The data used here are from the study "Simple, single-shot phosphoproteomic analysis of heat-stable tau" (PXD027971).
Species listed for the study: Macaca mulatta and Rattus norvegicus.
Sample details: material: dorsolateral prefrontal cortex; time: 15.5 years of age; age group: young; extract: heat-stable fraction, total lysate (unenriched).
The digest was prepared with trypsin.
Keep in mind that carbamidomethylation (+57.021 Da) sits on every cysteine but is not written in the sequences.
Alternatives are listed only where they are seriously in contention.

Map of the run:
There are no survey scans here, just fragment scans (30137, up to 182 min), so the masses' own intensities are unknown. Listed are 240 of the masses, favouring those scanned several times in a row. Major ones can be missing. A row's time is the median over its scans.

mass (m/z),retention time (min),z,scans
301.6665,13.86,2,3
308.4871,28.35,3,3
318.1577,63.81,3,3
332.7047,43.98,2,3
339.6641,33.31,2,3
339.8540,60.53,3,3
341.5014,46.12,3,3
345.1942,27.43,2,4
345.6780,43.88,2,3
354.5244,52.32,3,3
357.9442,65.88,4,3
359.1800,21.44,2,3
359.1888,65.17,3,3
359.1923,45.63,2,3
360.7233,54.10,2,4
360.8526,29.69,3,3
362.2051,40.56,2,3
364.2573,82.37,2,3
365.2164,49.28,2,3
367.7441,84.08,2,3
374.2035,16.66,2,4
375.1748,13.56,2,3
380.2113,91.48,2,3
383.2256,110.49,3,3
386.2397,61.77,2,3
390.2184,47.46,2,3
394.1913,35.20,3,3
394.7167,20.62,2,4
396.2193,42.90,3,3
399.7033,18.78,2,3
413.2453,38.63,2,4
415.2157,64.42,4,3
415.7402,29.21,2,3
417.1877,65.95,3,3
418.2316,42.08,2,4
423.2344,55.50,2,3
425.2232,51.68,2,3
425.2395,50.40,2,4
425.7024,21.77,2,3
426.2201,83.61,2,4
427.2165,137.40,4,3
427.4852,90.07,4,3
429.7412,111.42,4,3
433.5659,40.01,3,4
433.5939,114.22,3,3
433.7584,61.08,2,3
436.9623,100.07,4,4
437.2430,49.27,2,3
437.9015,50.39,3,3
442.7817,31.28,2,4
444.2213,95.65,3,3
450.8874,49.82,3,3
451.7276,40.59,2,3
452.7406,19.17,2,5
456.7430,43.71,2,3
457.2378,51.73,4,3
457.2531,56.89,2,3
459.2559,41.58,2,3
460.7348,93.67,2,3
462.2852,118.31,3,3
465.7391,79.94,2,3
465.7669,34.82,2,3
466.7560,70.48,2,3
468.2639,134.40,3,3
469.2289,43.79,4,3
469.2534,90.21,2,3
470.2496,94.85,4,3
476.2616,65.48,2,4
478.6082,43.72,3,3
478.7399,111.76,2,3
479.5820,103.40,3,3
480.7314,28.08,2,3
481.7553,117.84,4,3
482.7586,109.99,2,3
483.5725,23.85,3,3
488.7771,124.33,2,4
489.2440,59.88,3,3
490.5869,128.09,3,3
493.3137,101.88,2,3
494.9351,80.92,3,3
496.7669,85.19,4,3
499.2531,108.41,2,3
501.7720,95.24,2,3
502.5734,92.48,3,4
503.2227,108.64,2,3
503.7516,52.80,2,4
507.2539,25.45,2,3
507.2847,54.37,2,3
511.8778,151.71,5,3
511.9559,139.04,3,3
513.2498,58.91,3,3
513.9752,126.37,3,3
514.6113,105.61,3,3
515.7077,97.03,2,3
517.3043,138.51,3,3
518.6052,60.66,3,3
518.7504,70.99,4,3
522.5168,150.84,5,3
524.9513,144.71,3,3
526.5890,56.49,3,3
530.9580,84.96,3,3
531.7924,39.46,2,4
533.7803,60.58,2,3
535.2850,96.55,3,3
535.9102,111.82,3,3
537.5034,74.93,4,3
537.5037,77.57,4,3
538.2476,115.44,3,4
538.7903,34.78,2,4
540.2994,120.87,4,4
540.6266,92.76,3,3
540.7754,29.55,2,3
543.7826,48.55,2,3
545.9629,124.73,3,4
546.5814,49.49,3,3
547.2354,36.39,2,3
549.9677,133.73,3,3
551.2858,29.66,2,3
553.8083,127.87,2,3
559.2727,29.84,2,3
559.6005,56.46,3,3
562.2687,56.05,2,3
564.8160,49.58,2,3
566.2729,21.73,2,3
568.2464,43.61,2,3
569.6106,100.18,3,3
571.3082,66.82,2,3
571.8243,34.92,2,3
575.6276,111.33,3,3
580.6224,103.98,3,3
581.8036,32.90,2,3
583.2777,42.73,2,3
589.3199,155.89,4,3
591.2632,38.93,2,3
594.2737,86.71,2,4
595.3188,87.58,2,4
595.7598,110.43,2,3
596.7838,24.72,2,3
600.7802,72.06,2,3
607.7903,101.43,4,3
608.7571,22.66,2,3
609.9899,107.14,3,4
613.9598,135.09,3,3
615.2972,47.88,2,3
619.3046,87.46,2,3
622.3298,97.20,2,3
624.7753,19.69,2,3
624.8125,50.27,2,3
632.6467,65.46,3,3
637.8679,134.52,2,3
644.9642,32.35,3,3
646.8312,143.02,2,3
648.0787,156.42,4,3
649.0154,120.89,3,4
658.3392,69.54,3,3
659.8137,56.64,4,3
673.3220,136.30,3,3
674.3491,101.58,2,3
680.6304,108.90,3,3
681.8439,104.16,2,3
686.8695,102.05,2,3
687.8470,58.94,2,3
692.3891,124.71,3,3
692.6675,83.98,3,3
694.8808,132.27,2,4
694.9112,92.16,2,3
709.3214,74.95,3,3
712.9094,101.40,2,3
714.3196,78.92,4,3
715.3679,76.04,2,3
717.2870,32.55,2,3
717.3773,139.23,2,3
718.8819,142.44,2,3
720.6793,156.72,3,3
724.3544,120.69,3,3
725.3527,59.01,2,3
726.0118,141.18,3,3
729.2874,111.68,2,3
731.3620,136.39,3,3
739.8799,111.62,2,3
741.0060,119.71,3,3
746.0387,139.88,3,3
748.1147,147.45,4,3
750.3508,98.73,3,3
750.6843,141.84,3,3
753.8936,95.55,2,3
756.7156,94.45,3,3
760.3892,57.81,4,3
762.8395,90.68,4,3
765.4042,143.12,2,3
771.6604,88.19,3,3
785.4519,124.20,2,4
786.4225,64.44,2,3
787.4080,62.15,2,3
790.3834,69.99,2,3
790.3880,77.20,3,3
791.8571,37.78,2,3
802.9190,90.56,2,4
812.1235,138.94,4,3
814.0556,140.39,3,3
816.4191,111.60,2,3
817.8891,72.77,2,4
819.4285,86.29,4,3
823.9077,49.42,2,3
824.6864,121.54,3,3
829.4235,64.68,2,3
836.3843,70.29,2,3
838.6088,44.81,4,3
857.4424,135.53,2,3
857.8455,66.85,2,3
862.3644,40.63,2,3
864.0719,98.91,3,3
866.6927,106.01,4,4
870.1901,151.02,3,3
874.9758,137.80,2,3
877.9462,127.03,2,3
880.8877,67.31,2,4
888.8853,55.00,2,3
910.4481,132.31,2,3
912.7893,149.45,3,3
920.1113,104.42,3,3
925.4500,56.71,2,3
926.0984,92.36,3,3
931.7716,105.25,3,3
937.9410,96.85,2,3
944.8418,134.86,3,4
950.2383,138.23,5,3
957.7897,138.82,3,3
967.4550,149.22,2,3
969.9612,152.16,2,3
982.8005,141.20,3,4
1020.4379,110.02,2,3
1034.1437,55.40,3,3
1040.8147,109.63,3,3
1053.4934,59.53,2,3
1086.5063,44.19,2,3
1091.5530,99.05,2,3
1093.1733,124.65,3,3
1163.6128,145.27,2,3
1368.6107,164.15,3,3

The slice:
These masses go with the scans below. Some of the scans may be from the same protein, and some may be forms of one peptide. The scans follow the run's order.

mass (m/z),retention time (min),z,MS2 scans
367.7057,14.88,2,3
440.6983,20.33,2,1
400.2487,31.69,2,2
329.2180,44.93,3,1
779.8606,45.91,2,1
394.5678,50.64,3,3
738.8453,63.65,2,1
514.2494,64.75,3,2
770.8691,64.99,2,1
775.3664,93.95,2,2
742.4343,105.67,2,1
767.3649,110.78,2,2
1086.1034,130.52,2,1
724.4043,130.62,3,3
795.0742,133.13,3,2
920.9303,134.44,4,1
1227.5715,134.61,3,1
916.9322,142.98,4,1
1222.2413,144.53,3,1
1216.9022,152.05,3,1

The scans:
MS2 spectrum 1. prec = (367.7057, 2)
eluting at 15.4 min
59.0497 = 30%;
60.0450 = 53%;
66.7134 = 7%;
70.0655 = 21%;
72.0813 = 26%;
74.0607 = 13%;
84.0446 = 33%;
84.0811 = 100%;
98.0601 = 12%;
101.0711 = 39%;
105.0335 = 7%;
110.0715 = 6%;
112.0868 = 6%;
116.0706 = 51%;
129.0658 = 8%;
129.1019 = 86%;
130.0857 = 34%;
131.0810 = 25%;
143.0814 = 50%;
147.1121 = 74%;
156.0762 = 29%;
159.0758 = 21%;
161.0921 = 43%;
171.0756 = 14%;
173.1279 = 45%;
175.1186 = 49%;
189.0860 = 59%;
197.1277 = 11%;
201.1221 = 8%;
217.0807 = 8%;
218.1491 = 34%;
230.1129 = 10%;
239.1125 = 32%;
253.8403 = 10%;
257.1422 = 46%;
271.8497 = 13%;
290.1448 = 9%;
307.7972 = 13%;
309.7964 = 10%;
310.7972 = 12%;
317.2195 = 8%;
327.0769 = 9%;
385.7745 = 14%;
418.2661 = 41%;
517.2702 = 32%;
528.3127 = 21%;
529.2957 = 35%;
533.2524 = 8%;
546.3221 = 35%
ID: STQTVAK
Confidence: 90%
Explained peaks: 60.0450 (a1), 72.0813 (imm. V), 74.0607 (imm. T), 84.0446 (imm. Q-NH3), 84.0811 (imm. K-NH3), 101.0711 (imm. Q), 129.1019 (y1-H2O), 130.0857 (y1-NH3), 147.1121 (y1), 161.0921 (a2), 171.0756 (b2-H2O), 189.0860 (b2), 201.1221 (y2-NH3), 218.1491 (y2), 317.2195 (y3), 418.2661 (y4), 528.3127 (y5-H2O), 529.2957 (y5-NH3), 546.3221 (y5)

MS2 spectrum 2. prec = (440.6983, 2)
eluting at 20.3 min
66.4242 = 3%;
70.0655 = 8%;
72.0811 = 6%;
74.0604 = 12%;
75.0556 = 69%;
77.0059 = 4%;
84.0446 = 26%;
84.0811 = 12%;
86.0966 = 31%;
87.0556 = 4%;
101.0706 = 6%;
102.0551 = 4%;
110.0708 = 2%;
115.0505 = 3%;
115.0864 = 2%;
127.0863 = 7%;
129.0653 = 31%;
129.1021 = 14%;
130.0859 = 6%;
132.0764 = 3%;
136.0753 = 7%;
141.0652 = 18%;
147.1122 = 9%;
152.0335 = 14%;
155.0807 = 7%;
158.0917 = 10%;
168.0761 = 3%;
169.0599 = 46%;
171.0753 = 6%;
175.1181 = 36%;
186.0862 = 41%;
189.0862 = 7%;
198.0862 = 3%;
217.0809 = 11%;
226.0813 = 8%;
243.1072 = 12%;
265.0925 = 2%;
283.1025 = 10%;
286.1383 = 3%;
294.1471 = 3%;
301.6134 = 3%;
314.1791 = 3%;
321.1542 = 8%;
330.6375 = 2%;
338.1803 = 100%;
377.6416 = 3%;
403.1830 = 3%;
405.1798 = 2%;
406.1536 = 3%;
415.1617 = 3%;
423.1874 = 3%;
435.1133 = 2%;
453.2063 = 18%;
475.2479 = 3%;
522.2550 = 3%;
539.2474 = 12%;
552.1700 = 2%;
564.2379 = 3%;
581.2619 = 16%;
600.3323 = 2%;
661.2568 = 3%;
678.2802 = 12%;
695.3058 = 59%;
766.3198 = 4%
ID: GQNQDYR
Confidence: 99%
Explained peaks: 84.0446 (imm. Q-NH3), 87.0556 (imm. N), 101.0706 (imm. Q), 136.0753 (imm. Y), 158.0917 (a2), 168.0761 (b2-H2O), 169.0599 (b2-NH3), 175.1181 (y1), 186.0862 (b2), 243.1072 (int(QN)), 283.1025 (b3-NH3), 321.1542 (y2-NH3), 338.1803 (y2), 403.1830 (y6-H2O++), 453.2063 (y3), 564.2379 (y4-NH3), 581.2619 (y4), 678.2802 (y5-NH3), 695.3058 (y5)

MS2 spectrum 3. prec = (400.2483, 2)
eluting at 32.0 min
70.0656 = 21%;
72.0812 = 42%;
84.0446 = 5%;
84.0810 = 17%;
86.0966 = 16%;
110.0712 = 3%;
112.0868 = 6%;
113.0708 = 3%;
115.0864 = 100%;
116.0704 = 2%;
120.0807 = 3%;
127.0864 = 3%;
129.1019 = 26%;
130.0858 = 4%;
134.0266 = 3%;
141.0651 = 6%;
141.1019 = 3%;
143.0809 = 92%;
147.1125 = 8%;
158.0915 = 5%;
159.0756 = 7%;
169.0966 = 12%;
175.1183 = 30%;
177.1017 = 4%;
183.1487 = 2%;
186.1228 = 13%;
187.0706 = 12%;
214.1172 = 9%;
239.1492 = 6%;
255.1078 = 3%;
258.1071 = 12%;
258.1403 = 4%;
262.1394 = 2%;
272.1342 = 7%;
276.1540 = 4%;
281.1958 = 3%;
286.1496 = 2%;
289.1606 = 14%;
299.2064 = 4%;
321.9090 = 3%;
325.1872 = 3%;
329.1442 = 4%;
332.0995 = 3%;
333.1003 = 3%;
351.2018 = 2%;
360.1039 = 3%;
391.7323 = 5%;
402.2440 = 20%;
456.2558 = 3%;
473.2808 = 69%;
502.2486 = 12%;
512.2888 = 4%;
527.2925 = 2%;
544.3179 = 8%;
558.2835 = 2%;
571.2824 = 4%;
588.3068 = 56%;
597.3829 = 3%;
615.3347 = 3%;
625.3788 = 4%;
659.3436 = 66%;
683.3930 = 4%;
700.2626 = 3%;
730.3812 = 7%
ID: RVANIAR
Confidence: 50%
Other contenders: RVQGALR (prob. 5%); GLRANIR (prob. 5%); none of these (prob. 40%)
The fragments do not clearly separate these candidates.
Explained peaks, taking the likeliest candidate: 72.0812 (imm. V), 86.0966 (imm. L/I), 112.0868 (imm. R-NH3), 158.0915 (y1-NH3), 175.1183 (y1), 239.1492 (b2-NH3), 391.7323 (precursor-NH3++), 456.2558 (y4-NH3), 473.2808 (y4), 527.2925 (y5-NH3), 544.3179 (y5), 597.3829 (a6), 625.3788 (b6)
Probably mixed in: AAADALNR, 2+, precursor 401.21. Ions: 143.0809 (b2), 214.1172 (b3), 289.1606 (y2), 329.1442 (b4), 402.2440 (y3), 588.3068 (y5), 659.3436 (y6), 730.3812 (y7)

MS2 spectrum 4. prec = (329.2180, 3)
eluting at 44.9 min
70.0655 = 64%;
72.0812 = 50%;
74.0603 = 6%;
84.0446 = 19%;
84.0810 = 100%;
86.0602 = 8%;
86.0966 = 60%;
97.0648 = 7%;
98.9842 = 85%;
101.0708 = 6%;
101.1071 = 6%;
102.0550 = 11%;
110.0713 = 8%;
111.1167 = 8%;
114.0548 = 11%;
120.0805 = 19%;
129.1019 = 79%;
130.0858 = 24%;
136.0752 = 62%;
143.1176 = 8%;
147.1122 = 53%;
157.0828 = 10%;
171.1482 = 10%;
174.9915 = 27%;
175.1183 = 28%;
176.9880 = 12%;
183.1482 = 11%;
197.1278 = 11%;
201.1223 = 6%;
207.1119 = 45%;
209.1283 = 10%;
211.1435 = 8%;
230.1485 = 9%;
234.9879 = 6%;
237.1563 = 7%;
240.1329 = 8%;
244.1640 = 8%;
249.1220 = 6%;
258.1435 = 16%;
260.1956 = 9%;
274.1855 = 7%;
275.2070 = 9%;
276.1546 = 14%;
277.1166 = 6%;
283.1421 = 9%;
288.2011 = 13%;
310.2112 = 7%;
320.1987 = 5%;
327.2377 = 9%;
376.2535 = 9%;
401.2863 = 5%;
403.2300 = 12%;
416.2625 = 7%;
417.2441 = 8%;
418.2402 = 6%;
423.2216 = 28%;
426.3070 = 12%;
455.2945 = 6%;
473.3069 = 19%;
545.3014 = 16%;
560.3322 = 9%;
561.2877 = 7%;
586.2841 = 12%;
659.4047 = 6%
ID: KVVVSPTKK
Confidence: 99%
Explained peaks: 70.0655 (imm. P), 72.0812 (imm. V), 74.0603 (y1++), 84.0810 (imm. K-NH3), 101.1071 (a1), 129.1019 (y1-H2O), 130.0858 (y1-NH3), 147.1122 (y1), 211.1435 (b2-NH3), 237.1563 (y4++), 275.2070 (y2), 310.2112 (b3-NH3), 327.2377 (b3), 376.2535 (y3), 426.3070 (b4), 455.2945 (y4-H2O), 473.3069 (y4), 560.3322 (y5), 659.4047 (y6)

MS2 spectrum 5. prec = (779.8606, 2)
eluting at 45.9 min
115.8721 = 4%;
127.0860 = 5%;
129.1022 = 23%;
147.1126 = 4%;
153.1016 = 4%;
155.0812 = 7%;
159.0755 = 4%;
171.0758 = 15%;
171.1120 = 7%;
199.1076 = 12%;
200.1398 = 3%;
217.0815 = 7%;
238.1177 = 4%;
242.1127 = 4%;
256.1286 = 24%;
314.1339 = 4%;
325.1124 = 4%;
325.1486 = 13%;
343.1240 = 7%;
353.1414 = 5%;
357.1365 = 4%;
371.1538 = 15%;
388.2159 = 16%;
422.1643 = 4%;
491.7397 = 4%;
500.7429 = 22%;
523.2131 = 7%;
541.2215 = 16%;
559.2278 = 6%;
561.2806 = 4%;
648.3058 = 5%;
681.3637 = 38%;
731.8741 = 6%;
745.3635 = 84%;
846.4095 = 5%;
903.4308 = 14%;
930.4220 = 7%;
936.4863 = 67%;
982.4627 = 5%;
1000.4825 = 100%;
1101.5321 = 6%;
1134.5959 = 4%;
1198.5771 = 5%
ID: DTSGPTPGTPSPAM[Oxidation]AR
Confidence: 99%
Explained peaks: 127.0860 (int(GP-CO)), 155.0812 (int(GP)), 159.0755 (int(GT)), 171.1120 (int(PT-CO)), 199.1076 (int(PT)), 217.0815 (b2), 238.1177 (int(GPT-H2O)), 242.1127 (int(SGP)), 256.1286 (int(GPT)), 343.1240 (b4-H2O), 491.7397 (y10-H2O++), 500.7429 (y10++), 541.2215 (b6-H2O), 559.2278 (b6), 561.2806 (y5), 648.3058 (y6), 681.3637 (y7-CH4SO), 745.3635 (y7), 846.4095 (y8), 903.4308 (y9), 936.4863 (y10-CH4SO), 982.4627 (y10-H2O), 1000.4825 (y10), 1101.5321 (y11), 1198.5771 (y12)

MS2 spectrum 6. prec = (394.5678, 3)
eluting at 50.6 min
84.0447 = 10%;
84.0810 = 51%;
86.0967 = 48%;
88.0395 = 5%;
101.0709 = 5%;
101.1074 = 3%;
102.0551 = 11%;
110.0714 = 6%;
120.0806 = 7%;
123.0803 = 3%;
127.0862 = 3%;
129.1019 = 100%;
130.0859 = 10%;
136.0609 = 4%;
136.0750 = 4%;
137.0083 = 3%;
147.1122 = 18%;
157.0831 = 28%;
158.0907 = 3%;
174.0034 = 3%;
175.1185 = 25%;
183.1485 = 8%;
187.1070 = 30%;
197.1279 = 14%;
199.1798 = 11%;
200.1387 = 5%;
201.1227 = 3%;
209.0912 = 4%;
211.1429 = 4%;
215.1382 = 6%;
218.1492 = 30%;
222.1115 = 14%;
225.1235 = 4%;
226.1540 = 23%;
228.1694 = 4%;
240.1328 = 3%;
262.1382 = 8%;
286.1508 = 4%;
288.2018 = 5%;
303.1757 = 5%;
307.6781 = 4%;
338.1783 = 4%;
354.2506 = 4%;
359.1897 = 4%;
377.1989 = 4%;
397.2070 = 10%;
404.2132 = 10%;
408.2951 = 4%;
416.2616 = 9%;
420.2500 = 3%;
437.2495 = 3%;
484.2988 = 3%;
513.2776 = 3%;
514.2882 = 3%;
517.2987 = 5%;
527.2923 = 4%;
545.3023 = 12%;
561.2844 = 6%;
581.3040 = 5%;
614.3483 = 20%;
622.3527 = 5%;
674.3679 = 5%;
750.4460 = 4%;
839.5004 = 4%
ID: DVKPKPIADAK
Confidence: 99%
Explained peaks: 84.0810 (imm. K-NH3), 86.0967 (imm. L/I), 88.0395 (a1), 101.1074 (imm. K), 129.1019 (y1-H2O), 130.0859 (y1-NH3), 147.1122 (y1), 187.1070 (a2), 200.1387 (y2-H2O), 201.1227 (y2-NH3), 218.1492 (y2), 307.6781 (y6++), 354.2506 (int(KPK)), 397.2070 (int(PIAD)), 404.2132 (y4), 420.2500 (y8++), 484.2988 (y9++), 517.2987 (y5), 614.3483 (y6), 622.3527 (int(PKPIAD)), 839.5004 (y8)

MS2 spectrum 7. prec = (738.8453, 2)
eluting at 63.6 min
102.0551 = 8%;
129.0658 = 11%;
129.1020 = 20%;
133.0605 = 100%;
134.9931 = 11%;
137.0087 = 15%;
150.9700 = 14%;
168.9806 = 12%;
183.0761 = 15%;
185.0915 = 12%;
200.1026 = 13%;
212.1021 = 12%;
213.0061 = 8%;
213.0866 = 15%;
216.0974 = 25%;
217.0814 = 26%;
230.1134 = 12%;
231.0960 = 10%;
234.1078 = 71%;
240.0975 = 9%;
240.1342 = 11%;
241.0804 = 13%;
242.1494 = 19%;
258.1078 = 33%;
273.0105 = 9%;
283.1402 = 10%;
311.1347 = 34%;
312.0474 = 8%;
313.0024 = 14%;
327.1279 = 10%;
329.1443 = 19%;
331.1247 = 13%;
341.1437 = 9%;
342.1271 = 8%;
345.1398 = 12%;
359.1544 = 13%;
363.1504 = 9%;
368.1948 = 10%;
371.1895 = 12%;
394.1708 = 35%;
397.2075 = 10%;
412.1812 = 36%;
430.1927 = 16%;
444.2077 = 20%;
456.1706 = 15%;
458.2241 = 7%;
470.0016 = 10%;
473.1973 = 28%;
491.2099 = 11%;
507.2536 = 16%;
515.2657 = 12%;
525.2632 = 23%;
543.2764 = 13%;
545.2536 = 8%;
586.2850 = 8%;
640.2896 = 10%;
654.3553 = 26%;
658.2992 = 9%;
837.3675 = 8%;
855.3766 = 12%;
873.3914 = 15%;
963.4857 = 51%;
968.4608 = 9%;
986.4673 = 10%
ID: EAQTLDSQIQETN
Confidence: 98%
Explained peaks: 102.0551 (a1), 133.0605 (y1), 183.0761 (b2-H2O), 200.1026 (int(AQ)), 212.1021 (int(QT-H2O)), 213.0866 (int(ET-H2O)), 216.0974 (y2-H2O), 217.0814 (y2-NH3), 230.1134 (int(QT)), 231.0960 (int(ET)), 234.1078 (y2), 240.0975 (int(QE-H2O)), 242.1494 (int(QI)), 258.1078 (int(QE)), 311.1347 (b3-H2O), 329.1443 (b3), 331.1247 (int(DSQ)), 341.1437 (int(QET-H2O)), 345.1398 (y3-H2O), 359.1544 (int(QET)), 363.1504 (y3), 371.1895 (int(IQE)), 412.1812 (b4-H2O), 430.1927 (b4), 444.2077 (int(LDSQ)), 458.2241 (int(QTLD)), 473.1973 (y4-H2O), 491.2099 (y4), 525.2632 (b5-H2O), 543.2764 (b5), 586.2850 (y5-H2O), 640.2896 (b6-H2O), 658.2992 (b6), 855.3766 (b8-H2O), 873.3914 (b8), 968.4608 (b9-H2O), 986.4673 (b9)

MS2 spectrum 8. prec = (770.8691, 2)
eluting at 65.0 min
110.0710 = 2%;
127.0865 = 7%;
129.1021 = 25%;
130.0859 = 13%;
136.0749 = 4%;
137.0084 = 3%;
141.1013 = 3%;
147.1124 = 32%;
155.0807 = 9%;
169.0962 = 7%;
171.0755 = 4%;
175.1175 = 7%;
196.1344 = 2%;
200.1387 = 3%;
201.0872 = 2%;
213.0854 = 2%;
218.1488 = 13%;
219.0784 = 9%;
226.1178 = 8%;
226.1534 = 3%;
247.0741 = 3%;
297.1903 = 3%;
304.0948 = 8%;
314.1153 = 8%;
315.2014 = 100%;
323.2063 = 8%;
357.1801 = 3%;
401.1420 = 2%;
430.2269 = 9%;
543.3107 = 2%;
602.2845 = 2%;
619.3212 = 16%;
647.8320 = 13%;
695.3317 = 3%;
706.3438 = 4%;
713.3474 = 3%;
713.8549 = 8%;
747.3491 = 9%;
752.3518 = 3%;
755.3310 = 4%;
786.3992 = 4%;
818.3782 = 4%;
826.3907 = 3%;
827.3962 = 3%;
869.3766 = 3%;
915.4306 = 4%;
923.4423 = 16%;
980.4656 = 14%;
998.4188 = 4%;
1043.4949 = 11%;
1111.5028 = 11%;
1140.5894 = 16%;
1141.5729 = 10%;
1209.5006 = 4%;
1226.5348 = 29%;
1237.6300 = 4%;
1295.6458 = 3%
ID: DMGPPKENEIDPAK
Confidence: 99%
Explained peaks: 127.0865 (int(GP-CO)), 129.1021 (y1-H2O), 130.0859 (y1-NH3), 141.1013 (int(PA-CO)), 147.1124 (y1), 155.0807 (int(GP)), 169.0962 (int(PA)), 200.1387 (y2-H2O), 213.0854 (int(DP)), 218.1488 (y2), 219.0784 (a2), 226.1534 (int(PK)), 247.0741 (b2), 297.1903 (y3-H2O), 304.0948 (b3), 315.2014 (y3), 323.2063 (int(PPK)), 401.1420 (b4), 430.2269 (y4), 543.3107 (y5), 619.3212 (y11++), 647.8320 (y12++), 695.3317 (int(PPKENE)), 713.3474 (y13++), 755.3310 (b7), 786.3992 (y7), 869.3766 (b8), 915.4306 (y8), 998.4188 (b9), 1111.5028 (b10), 1140.5894 (y10), 1209.5006 (b11-NH3), 1226.5348 (b11), 1237.6300 (y11)

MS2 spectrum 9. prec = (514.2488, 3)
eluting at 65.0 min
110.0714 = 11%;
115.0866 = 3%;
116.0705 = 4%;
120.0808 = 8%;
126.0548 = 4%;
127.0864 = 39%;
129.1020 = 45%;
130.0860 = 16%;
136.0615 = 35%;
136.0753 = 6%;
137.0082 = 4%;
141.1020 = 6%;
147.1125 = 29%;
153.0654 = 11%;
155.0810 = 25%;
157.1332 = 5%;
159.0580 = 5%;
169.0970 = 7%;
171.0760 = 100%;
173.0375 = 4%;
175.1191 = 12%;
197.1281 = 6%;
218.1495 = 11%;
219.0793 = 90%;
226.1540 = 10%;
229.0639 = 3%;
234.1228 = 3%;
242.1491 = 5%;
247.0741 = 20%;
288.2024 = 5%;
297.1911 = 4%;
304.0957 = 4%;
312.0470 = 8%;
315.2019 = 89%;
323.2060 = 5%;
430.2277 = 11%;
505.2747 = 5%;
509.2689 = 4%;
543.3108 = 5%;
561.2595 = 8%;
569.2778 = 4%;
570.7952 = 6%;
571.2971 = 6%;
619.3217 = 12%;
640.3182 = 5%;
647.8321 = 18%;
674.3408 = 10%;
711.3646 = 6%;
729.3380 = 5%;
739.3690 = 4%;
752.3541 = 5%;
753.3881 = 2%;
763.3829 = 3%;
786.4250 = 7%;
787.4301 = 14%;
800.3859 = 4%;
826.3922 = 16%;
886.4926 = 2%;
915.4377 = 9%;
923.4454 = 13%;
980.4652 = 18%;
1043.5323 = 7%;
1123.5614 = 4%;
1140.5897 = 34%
Same neutral mass as scan 8, in a different charge state and at about the same time. The peaks in common include that scan's y2, y3, y4, y5, y8, y10, y11++ and y12++.
ID: DMGPPKENEIDPAK
Confidence: 99%
Explained peaks: 127.0864 (int(GP-CO)), 129.1020 (y1-H2O), 130.0860 (y1-NH3), 141.1020 (int(PA-CO)), 147.1125 (y1), 155.0810 (int(GP)), 169.0970 (int(PA)), 218.1495 (y2), 219.0793 (a2), 226.1540 (int(PK)), 229.0639 (b2-H2O), 247.0741 (b2), 297.1911 (y3-H2O), 304.0957 (b3), 315.2019 (y3), 323.2060 (int(PPK)), 430.2277 (y4), 543.3108 (y5), 570.7952 (y10++), 571.2971 (y10++ isotope), 619.3217 (y11++), 647.8321 (y12++), 711.3646 (int(PKENEI)), 915.4377 (y8), 1043.5323 (y9), 1123.5614 (y10-NH3), 1140.5897 (y10)
Probably mixed in: AAVLLEQER, 2+, precursor 514.79. Ions: 175.1191 (y1), 242.1491 (b3), 561.2595 (y4), 674.3408 (y5), 787.4301 (y6), 886.4926 (y7)

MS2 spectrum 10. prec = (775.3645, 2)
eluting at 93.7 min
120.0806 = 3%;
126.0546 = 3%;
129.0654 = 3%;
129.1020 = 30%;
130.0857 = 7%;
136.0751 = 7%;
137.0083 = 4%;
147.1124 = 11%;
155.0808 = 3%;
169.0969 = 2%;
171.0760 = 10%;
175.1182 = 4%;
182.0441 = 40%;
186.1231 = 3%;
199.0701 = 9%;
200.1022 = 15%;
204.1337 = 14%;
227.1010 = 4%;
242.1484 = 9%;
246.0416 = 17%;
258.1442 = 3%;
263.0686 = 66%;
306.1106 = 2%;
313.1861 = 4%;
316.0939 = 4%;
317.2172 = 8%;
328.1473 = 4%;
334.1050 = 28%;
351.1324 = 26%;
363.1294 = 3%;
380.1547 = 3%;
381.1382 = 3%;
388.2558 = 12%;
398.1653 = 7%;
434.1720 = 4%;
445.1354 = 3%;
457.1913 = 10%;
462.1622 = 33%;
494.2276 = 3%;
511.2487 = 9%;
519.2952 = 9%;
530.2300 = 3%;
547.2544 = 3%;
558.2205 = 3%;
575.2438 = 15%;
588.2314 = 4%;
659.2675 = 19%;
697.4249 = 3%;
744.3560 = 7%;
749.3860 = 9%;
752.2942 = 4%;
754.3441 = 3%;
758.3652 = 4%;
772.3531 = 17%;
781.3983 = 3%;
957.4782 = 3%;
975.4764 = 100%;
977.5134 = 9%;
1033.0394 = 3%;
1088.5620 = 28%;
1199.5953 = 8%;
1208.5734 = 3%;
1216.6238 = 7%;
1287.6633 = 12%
ID: DM[Oxidation]AQLPETEMALGK
Confidence: 99%
Explained peaks: 129.1020 (y1-H2O), 130.0857 (y1-NH3), 147.1124 (y1), 186.1231 (y2-H2O), 199.0701 (b2-CH4SO), 200.1022 (int(AQ)), 204.1337 (y2), 227.1010 (int(PE)), 242.1484 (int(QL)), 263.0686 (b2), 306.1106 (a3), 313.1861 (int(AQL)), 316.0939 (b3-H2O), 317.2172 (y3), 328.1473 (int(PET)), 334.1050 (b3), 388.2558 (y4), 398.1653 (b4-CH4SO), 434.1720 (a4), 445.1354 (b4-NH3), 457.1913 (int(PETE)), 462.1622 (b4), 511.2487 (b5-CH4SO), 519.2952 (y5), 547.2544 (a5), 558.2205 (b5-NH3), 575.2438 (b5), 588.2314 (int(PETEM)), 659.2675 (int(PETEMA)), 749.3860 (y7), 957.4782 (y9-H2O), 975.4764 (y9), 1088.5620 (y10), 1199.5953 (y11-NH3), 1216.6238 (y11), 1287.6633 (y12)

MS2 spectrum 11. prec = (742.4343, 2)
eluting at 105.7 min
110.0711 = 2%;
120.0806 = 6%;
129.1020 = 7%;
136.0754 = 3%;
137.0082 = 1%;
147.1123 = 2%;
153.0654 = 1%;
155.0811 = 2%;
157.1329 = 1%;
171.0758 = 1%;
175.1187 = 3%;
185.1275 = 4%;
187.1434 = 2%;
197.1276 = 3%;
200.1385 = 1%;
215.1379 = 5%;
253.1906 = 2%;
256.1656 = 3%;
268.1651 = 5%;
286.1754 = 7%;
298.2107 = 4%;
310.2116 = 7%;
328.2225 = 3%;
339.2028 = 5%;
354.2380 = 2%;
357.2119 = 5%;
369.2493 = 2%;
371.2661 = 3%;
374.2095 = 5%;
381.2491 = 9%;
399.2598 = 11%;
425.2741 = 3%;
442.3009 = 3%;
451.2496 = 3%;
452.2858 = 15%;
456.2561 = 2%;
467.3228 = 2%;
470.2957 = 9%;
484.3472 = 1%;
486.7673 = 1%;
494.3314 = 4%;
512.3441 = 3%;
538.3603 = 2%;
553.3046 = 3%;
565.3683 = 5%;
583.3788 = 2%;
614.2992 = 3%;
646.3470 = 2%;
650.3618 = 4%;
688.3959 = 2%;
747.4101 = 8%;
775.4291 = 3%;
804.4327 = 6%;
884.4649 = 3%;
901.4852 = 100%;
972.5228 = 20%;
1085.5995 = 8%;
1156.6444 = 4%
ID: LTLALAPGPPPPPSR
Confidence: 99%
Explained peaks: 155.0811 (int(PG)), 157.1329 (int(LA-CO)), 175.1187 (y1), 185.1275 (int(LA)), 187.1434 (a2), 197.1276 (b2-H2O), 215.1379 (b2), 256.1656 (int(ALA)), 268.1651 (int(TLA-H2O)), 286.1754 (int(TLA)), 298.2107 (int(LAL)), 310.2116 (b3-H2O), 328.2225 (b3), 339.2028 (int(LAPG)), 369.2493 (int(LALA)), 371.2661 (a4), 374.2095 (y7++), 381.2491 (b4-H2O), 399.2598 (b4), 451.2496 (y9++), 456.2561 (y4), 484.3472 (a5), 486.7673 (y10++), 494.3314 (b5-H2O), 512.3441 (b5), 553.3046 (y5), 565.3683 (b6-H2O), 583.3788 (b6), 650.3618 (y6), 747.4101 (y7), 804.4327 (y8), 884.4649 (y9-NH3), 901.4852 (y9), 972.5228 (y10), 1085.5995 (y11), 1156.6444 (y12)

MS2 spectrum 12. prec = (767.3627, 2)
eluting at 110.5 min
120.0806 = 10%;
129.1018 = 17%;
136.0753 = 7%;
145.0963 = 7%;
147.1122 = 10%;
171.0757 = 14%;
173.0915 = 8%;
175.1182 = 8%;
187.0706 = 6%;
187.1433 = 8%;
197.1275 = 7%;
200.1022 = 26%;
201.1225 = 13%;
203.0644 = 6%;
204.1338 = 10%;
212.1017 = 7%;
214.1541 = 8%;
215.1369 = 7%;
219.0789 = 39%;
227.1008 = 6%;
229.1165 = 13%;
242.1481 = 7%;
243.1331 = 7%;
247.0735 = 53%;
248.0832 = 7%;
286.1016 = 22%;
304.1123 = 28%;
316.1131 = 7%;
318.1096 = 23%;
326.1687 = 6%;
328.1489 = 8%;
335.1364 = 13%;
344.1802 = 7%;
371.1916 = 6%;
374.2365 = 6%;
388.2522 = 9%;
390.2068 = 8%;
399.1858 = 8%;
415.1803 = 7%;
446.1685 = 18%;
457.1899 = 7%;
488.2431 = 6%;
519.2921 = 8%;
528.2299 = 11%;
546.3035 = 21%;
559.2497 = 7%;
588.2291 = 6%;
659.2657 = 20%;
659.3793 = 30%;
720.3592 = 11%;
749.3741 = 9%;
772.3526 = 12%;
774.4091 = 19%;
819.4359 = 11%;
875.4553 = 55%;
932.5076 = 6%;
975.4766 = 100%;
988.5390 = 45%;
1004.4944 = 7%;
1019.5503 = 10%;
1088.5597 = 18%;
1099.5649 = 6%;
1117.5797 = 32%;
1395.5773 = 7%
Relative to scan 10, this peptide measures about 16.00 Da lighter. Shared peaks include that scan's y1, y2, y4, y5, y7, y9 and y10. Moved by the same mass: scan 10's b3 to 318.1096, b4 to 446.1685, b5 to 559.2497.
ID: DMAQLPETEMALGK
Confidence: 90%
Explained peaks: 129.1018 (y1-H2O), 147.1122 (y1), 204.1338 (y2), 219.0789 (a2), 242.1481 (int(ALG)), 247.0735 (b2), 318.1096 (b3), 328.1489 (int(PET)), 388.2522 (y4), 446.1685 (b4), 457.1899 (int(PETE)), 488.2431 (y9++), 519.2921 (y5), 559.2497 (b5), 588.2291 (int(PETEM)), 659.2657 (int(PETEMA)), 749.3741 (y7), 975.4766 (y9), 1088.5597 (y10)

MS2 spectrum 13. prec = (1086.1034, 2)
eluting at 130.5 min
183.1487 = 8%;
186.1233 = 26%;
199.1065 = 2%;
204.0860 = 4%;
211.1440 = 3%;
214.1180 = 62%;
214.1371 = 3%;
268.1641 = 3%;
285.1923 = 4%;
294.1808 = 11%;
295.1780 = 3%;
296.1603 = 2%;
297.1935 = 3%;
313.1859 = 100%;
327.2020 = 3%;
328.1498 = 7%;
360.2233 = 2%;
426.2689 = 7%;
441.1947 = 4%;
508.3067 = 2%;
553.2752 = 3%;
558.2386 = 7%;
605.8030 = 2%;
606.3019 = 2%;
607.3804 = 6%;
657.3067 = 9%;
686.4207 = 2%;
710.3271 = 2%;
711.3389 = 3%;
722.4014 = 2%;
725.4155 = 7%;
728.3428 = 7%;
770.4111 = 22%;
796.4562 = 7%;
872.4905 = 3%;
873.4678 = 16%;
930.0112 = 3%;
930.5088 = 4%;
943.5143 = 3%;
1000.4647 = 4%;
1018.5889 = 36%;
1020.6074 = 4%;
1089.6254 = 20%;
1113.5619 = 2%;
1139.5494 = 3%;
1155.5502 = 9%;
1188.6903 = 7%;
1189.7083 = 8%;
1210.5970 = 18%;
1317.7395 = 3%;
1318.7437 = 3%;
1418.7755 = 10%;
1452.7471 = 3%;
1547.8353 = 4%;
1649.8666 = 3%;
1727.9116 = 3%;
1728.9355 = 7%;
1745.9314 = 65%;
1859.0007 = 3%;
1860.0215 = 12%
ID: NVVLPTETEVAPAKDVTLFK
Confidence: 99%
Explained peaks: 183.1487 (int(LP-CO)), 186.1233 (a2), 199.1065 (int(PT)), 211.1440 (int(LP)), 214.1180 (b2), 268.1641 (int(VAP)), 285.1923 (a3), 294.1808 (y2), 295.1780 (b3-H2O), 296.1603 (b3-NH3), 297.1935 (int(PAK)), 313.1859 (b3), 328.1498 (int(PTE)), 426.2689 (b4), 508.3067 (y4), 558.2386 (int(PTETE)), 607.3804 (y5), 657.3067 (int(PTETEV)), 722.4014 (y6), 873.4678 (y16++), 930.0112 (y17++), 930.5088 (b18-H2O++), 1018.5889 (y9), 1089.6254 (y10), 1188.6903 (y11), 1317.7395 (y12), 1318.7437 (y12 isotope), 1418.7755 (y13), 1547.8353 (y14), 1727.9116 (y16-H2O), 1745.9314 (y16), 1859.0007 (y17), 1860.0215 (b18-H2O)

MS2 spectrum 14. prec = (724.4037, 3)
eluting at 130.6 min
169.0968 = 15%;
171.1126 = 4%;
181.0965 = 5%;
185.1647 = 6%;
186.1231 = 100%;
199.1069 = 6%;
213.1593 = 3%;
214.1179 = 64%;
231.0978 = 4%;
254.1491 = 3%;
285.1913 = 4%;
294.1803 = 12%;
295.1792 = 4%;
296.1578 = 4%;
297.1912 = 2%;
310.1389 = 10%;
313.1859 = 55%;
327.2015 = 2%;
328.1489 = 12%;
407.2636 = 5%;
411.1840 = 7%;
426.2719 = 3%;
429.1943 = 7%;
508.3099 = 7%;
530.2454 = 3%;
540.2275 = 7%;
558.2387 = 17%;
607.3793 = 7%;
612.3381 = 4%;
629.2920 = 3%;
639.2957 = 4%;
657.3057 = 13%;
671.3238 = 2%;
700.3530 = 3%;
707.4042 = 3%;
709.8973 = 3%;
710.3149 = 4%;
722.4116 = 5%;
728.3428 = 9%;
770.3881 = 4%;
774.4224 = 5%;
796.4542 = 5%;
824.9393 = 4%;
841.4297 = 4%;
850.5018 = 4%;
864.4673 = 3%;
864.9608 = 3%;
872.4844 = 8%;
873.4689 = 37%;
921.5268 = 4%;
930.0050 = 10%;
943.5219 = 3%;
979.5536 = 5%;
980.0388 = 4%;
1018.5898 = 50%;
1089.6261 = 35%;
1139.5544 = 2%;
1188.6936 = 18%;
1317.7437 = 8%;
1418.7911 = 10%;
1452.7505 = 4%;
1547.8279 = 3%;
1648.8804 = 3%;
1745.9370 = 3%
The same neutral mass as scan 13, at another charge and at about the same time. Recurring here: that scan's y10, y11, y12, y13, y14, y16, y16++ and y17++.
ID: NVVLPTETEVAPAKDVTLFK
Confidence: 99%
Explained peaks: 169.0968 (int(AP)), 171.1126 (int(VA)), 181.0965 (int(PT-H2O)), 185.1647 (int(VL-CO)), 186.1231 (a2), 199.1069 (int(PT)), 213.1593 (int(VL)), 214.1179 (b2), 231.0978 (int(TE)), 285.1913 (a3), 294.1803 (y2), 295.1792 (b3-H2O), 296.1578 (b3-NH3), 297.1912 (int(PAK)), 310.1389 (int(PTE-H2O)), 313.1859 (b3), 328.1489 (int(PTE)), 407.2636 (y3), 426.2719 (b4), 429.1943 (int(PTET)), 508.3099 (y4), 558.2387 (int(PTETE)), 607.3793 (y5), 612.3381 (int(PAKDVT)), 657.3057 (int(PTETEV)), 709.8973 (y13++), 722.4116 (y6), 774.4224 (y14++), 824.9393 (y15++), 850.5018 (y7), 864.4673 (y16-H2O++), 864.9608 (y16-NH3++), 873.4689 (y16++), 921.5268 (y8), 930.0050 (y17++), 979.5536 (y18++), 1018.5898 (y9), 1089.6261 (y10), 1188.6936 (y11), 1317.7437 (y12), 1418.7911 (y13), 1547.8279 (y14), 1648.8804 (y15), 1745.9370 (y16)

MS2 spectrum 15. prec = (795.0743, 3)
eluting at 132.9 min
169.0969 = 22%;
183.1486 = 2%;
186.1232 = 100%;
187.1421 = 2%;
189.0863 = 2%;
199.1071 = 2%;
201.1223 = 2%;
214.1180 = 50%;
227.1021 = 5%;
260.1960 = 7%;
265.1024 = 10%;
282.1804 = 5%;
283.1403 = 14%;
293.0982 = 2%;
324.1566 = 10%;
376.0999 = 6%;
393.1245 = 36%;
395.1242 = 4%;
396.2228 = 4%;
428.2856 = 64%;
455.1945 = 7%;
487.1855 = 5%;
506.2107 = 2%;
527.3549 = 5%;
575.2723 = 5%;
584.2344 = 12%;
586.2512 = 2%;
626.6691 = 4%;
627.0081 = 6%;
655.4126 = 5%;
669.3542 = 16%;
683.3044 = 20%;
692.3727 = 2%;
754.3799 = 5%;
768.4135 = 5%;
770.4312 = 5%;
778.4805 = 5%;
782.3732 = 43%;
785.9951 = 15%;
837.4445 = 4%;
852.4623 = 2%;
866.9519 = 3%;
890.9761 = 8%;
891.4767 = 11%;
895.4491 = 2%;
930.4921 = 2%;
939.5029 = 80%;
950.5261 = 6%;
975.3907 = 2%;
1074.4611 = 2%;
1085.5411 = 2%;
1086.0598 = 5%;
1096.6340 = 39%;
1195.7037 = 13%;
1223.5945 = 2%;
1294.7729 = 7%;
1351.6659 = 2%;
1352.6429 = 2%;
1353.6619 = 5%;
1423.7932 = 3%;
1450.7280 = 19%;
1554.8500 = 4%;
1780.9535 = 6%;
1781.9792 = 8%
ID: NVCLP[Oxidation]PEMEVVPTKDQVPALK via the M+3 peak
Confidence: 90%
Explained peaks: 169.0969 (int(PA)), 186.1232 (a2), 199.1071 (int(PT)), 214.1180 (b2), 227.1021 (int(PE)), 260.1960 (y2), 282.1804 (int(PAL)), 396.2228 (int(QVPA)), 428.2856 (y4), 487.1855 (int(PEME)), 527.3549 (y5), 586.2512 (int(PEMEV)), 655.4126 (y6), 669.3542 (int(PTKDQV)), 770.4312 (y7), 890.9761 (y16++), 891.4767 (y16++ isotope), 1096.6340 (y10), 1195.7037 (y11), 1294.7729 (y12), 1554.8500 (y14), 1780.9535 (y16)

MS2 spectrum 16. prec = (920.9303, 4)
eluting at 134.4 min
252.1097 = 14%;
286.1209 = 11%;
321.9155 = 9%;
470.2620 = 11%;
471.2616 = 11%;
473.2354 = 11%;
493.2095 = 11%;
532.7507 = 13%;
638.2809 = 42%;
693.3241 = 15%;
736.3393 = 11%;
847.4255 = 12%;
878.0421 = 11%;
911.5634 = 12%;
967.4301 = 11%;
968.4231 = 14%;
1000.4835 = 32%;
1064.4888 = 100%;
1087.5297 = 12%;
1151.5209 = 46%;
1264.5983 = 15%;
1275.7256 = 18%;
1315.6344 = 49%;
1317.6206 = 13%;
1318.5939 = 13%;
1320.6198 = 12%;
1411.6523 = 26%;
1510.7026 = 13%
ID: GISEDSHLESLQDVGQSAAPTFM[Oxidation]ISPETVTGM[Oxidation]GEK
Confidence: 60%
Other contenders: none of these (prob. 40%)
Explained peaks: 473.2354 (y5-CH4SO), 493.2095 (int(PTFM[Oxidation])), 532.7507 (y10++), 638.2809 (y6), 693.3241 (int(PTFM[Oxidation]IS)), 967.4301 (y9), 968.4231 (b9), 1064.4888 (y10), 1087.5297 (y11-CH4SO), 1151.5209 (y11), 1264.5983 (y12), 1411.6523 (b13), 1510.7026 (b14)

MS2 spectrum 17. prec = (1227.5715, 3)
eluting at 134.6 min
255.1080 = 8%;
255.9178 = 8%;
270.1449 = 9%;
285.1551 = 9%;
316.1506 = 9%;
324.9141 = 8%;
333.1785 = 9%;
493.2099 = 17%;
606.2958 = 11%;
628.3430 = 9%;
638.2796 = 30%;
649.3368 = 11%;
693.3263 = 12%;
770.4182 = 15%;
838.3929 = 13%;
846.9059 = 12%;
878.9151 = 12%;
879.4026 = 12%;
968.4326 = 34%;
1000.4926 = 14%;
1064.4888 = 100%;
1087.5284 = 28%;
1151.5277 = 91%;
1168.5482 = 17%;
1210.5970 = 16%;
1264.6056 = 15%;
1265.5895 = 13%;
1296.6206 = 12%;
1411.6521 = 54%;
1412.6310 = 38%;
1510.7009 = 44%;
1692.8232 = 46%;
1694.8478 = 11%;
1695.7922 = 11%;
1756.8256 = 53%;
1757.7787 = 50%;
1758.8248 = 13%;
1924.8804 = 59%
ID: GISEDSHLESLQDVGQSAAPTFM[Oxidation]ISPETVTGM[Oxidation]GEK
Confidence: 90%
Explained peaks: 270.1449 (int(APT)), 285.1551 (int(VGQ)), 316.1506 (y3-NH3), 333.1785 (y3), 493.2099 (int(PTFM[Oxidation])), 606.2958 (int(PTFM[Oxidation]I)), 638.2796 (y6), 693.3263 (int(PTFM[Oxidation]IS)), 838.3929 (y8), 846.9059 (y16-CH4SO++), 878.9151 (y16++), 968.4326 (b9), 1000.4926 (y10-CH4SO), 1064.4888 (y10), 1087.5284 (y11-CH4SO), 1151.5277 (y11), 1168.5482 (b11), 1264.6056 (y12), 1265.5895 (b24++), 1296.6206 (b12), 1411.6521 (b13), 1412.6310 (y27-H2O++), 1510.7009 (b14), 1692.8232 (y16-CH4SO), 1695.7922 (b16), 1756.8256 (y16), 1758.8248 (b34-H2O++), 1924.8804 (b19)

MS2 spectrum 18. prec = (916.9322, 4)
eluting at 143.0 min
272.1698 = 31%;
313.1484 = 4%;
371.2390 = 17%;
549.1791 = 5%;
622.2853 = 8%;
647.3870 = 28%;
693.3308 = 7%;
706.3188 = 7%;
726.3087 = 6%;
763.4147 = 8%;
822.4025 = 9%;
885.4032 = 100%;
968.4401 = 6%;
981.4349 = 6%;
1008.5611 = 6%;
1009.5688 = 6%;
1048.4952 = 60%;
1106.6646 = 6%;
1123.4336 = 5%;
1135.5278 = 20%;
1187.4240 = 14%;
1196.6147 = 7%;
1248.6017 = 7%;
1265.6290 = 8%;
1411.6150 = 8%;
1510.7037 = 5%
Against scan 17, the neutral mass is about 15.99 Da lighter. The peaks in common include scan 17's b9 and b14. Moved by the same mass: that scan's y6 to 622.2853, y8 to 822.4025, y10 to 1048.4952, y11 to 1135.5278, y12 to 1248.6017.
ID: GISEDSHLESLQDVGQSAAPTFM[Oxidation]ISPETVTGMGEK
Confidence: 90%
Explained peaks: 622.2853 (y6), 693.3308 (int(PTFM[Oxidation]IS)), 706.3188 (b13++), 726.3087 (b7), 822.4025 (y8), 968.4401 (b9), 1048.4952 (y10), 1135.5278 (y11), 1248.6017 (y12), 1411.6150 (b13), 1510.7037 (b14)

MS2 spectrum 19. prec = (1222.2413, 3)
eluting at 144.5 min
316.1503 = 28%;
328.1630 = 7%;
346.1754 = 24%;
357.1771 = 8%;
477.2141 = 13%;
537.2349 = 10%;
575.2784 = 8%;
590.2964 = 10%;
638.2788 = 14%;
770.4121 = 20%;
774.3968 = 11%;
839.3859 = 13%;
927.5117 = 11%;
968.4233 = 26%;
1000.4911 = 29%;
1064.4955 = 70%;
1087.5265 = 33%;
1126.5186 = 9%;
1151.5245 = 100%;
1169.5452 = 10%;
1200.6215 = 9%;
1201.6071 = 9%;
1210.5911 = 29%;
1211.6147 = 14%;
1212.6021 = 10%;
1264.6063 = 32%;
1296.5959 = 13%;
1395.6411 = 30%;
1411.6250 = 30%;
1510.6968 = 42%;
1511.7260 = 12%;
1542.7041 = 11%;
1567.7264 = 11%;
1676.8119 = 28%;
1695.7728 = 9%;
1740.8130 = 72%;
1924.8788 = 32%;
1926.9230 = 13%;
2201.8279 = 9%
Same neutral mass as scan 18, at another charge, but 2 min later. A modification may sit on another residue here, which would move the fragments between the two sites. Recurring here: scan 18's b9, b13 and b14.
ID: GISEDSHLESLQDVGQSAAPTFMISPETVTGM[Oxidation]GEK
Confidence: 90%
Explained peaks: 316.1503 (y3-NH3), 328.1630 (int(PTF-H2O)), 346.1754 (int(PTF)), 357.1771 (int(LQD)), 477.2141 (int(PTFM)), 537.2349 (y5), 590.2964 (int(PTFMI)), 638.2788 (y6), 774.3968 (y8-CH4SO), 839.3859 (b8), 968.4233 (b9), 1000.4911 (y10-CH4SO), 1064.4955 (y10), 1087.5265 (y11-CH4SO), 1126.5186 (b22-H2O++), 1151.5245 (y11), 1264.6063 (y12), 1296.5959 (b12), 1395.6411 (y13), 1411.6250 (b13), 1510.6968 (b14), 1542.7041 (y14), 1567.7264 (b15), 1676.8119 (y16-CH4SO), 1695.7728 (b16), 1740.8130 (y16), 1924.8788 (b19)

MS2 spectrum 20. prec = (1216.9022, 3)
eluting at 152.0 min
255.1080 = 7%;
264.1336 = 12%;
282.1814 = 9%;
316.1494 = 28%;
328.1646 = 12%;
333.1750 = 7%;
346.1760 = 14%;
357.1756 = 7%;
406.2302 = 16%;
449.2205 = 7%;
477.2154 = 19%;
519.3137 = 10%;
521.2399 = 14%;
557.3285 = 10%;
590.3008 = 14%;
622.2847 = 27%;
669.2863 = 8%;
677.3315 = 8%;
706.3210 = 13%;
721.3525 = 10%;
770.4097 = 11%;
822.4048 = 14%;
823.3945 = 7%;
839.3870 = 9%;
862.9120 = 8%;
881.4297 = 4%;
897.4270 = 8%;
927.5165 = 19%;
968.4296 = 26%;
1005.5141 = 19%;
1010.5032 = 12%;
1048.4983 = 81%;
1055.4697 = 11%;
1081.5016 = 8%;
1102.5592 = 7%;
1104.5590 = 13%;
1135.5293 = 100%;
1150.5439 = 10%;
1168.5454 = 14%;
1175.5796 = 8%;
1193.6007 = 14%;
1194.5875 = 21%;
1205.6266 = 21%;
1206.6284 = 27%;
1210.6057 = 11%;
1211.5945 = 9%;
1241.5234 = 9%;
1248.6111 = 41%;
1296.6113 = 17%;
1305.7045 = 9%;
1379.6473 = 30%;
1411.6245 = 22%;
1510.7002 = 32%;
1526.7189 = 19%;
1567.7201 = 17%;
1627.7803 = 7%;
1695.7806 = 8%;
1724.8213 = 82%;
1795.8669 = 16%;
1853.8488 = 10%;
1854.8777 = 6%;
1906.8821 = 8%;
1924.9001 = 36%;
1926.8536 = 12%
Against scan 18, this peptide measures about 16.01 Da lighter. Shared peaks include that scan's b13, b13++, b14, y6, y8, y10, y11 and y12.
ID: GISEDSHLESLQDVGQSAAPTFMISPETVTGMGEK
Confidence: 99%
Explained peaks: 316.1494 (y3-NH3), 328.1646 (int(PTF-H2O)), 333.1750 (y3), 346.1760 (int(PTF)), 357.1756 (int(LQD)), 477.2154 (int(PTFM)), 521.2399 (y5), 590.3008 (int(PTFMI)), 622.2847 (y6), 677.3315 (int(PTFMIS)), 706.3210 (b13++), 721.3525 (y7), 822.4048 (y8), 839.3870 (b8), 862.9120 (y16++), 968.4296 (b9), 1048.4983 (y10), 1055.4697 (b10), 1135.5293 (y11), 1150.5439 (b11-H2O), 1168.5454 (b11), 1248.6111 (y12), 1296.6113 (b12), 1379.6473 (y13), 1411.6245 (b13), 1510.7002 (b14), 1526.7189 (y14), 1567.7201 (b15), 1627.7803 (y15), 1695.7806 (b16), 1724.8213 (y16), 1795.8669 (y17), 1853.8488 (b18), 1906.8821 (b19-H2O), 1924.9001 (b19)

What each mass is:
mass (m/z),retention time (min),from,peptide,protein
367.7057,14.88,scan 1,STQTVAK,MAP4
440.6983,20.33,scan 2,GQNQDYR,NCL
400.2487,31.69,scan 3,RVANIAR (uncertain),-
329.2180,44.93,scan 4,KVVVSPTKK,NCL
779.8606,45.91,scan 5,DTSGPTPGTPSPAM[Oxidation]AR,PRR36
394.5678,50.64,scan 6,DVKPKPIADAK,MAP4
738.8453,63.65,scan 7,EAQTLDSQIQETN,MAP4
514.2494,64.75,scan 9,DMGPPKENEIDPAK,MAP4
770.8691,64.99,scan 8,DMGPPKENEIDPAK,MAP4
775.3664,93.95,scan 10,DM[Oxidation]AQLPETEMALGK,MAP4
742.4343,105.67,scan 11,LTLALAPGPPPPPSR,PRR36
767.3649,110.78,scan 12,DMAQLPETEMALGK,MAP4
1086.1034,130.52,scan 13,NVVLPTETEVAPAKDVTLFK,MAP4
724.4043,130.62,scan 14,NVVLPTETEVAPAKDVTLFK,MAP4
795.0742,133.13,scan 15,NVCLP[Oxidation]PEMEVVPTKDQVPALK via the M+3 peak,MAP4
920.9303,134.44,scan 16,GISEDSHLESLQDVGQSAAPTFM[Oxidation]ISPETVTGM[Oxidation]GEK (uncertain),"MAP4, if the peptide is right"
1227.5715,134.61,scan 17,GISEDSHLESLQDVGQSAAPTFM[Oxidation]ISPETVTGM[Oxidation]GEK,MAP4
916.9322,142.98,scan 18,GISEDSHLESLQDVGQSAAPTFM[Oxidation]ISPETVTGMGEK,MAP4
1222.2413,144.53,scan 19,GISEDSHLESLQDVGQSAAPTFMISPETVTGM[Oxidation]GEK,MAP4
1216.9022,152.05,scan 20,GISEDSHLESLQDVGQSAAPTFMISPETVTGMGEK,MAP4

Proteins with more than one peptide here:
- Scans 1, 6, 7, 8, 9, 10, 12, 13, 14, 15, 17, 18, 19 and 20: 8 peptides of Microtubule-associated protein (MAP4, F7BEU8). These scans cover residues 342-361, 378-391, 460-473, 516-536, 583-617, 1898-1908, 1931-1937 and 2267-2279 of its 2279 residues. Scan 16 may belong here too.
- Scans 2 and 4: 2 peptides of Nucleolin (NCL, H9H3Z4). These scans cover residues 63-71 and 469-475 of its 711 residues.
- Scans 5 and 11: 2 peptides of Proline rich 36 (PRR36, F7AVI8). These scans cover residues 162-177 and 1072-1086 of its 1326 residues.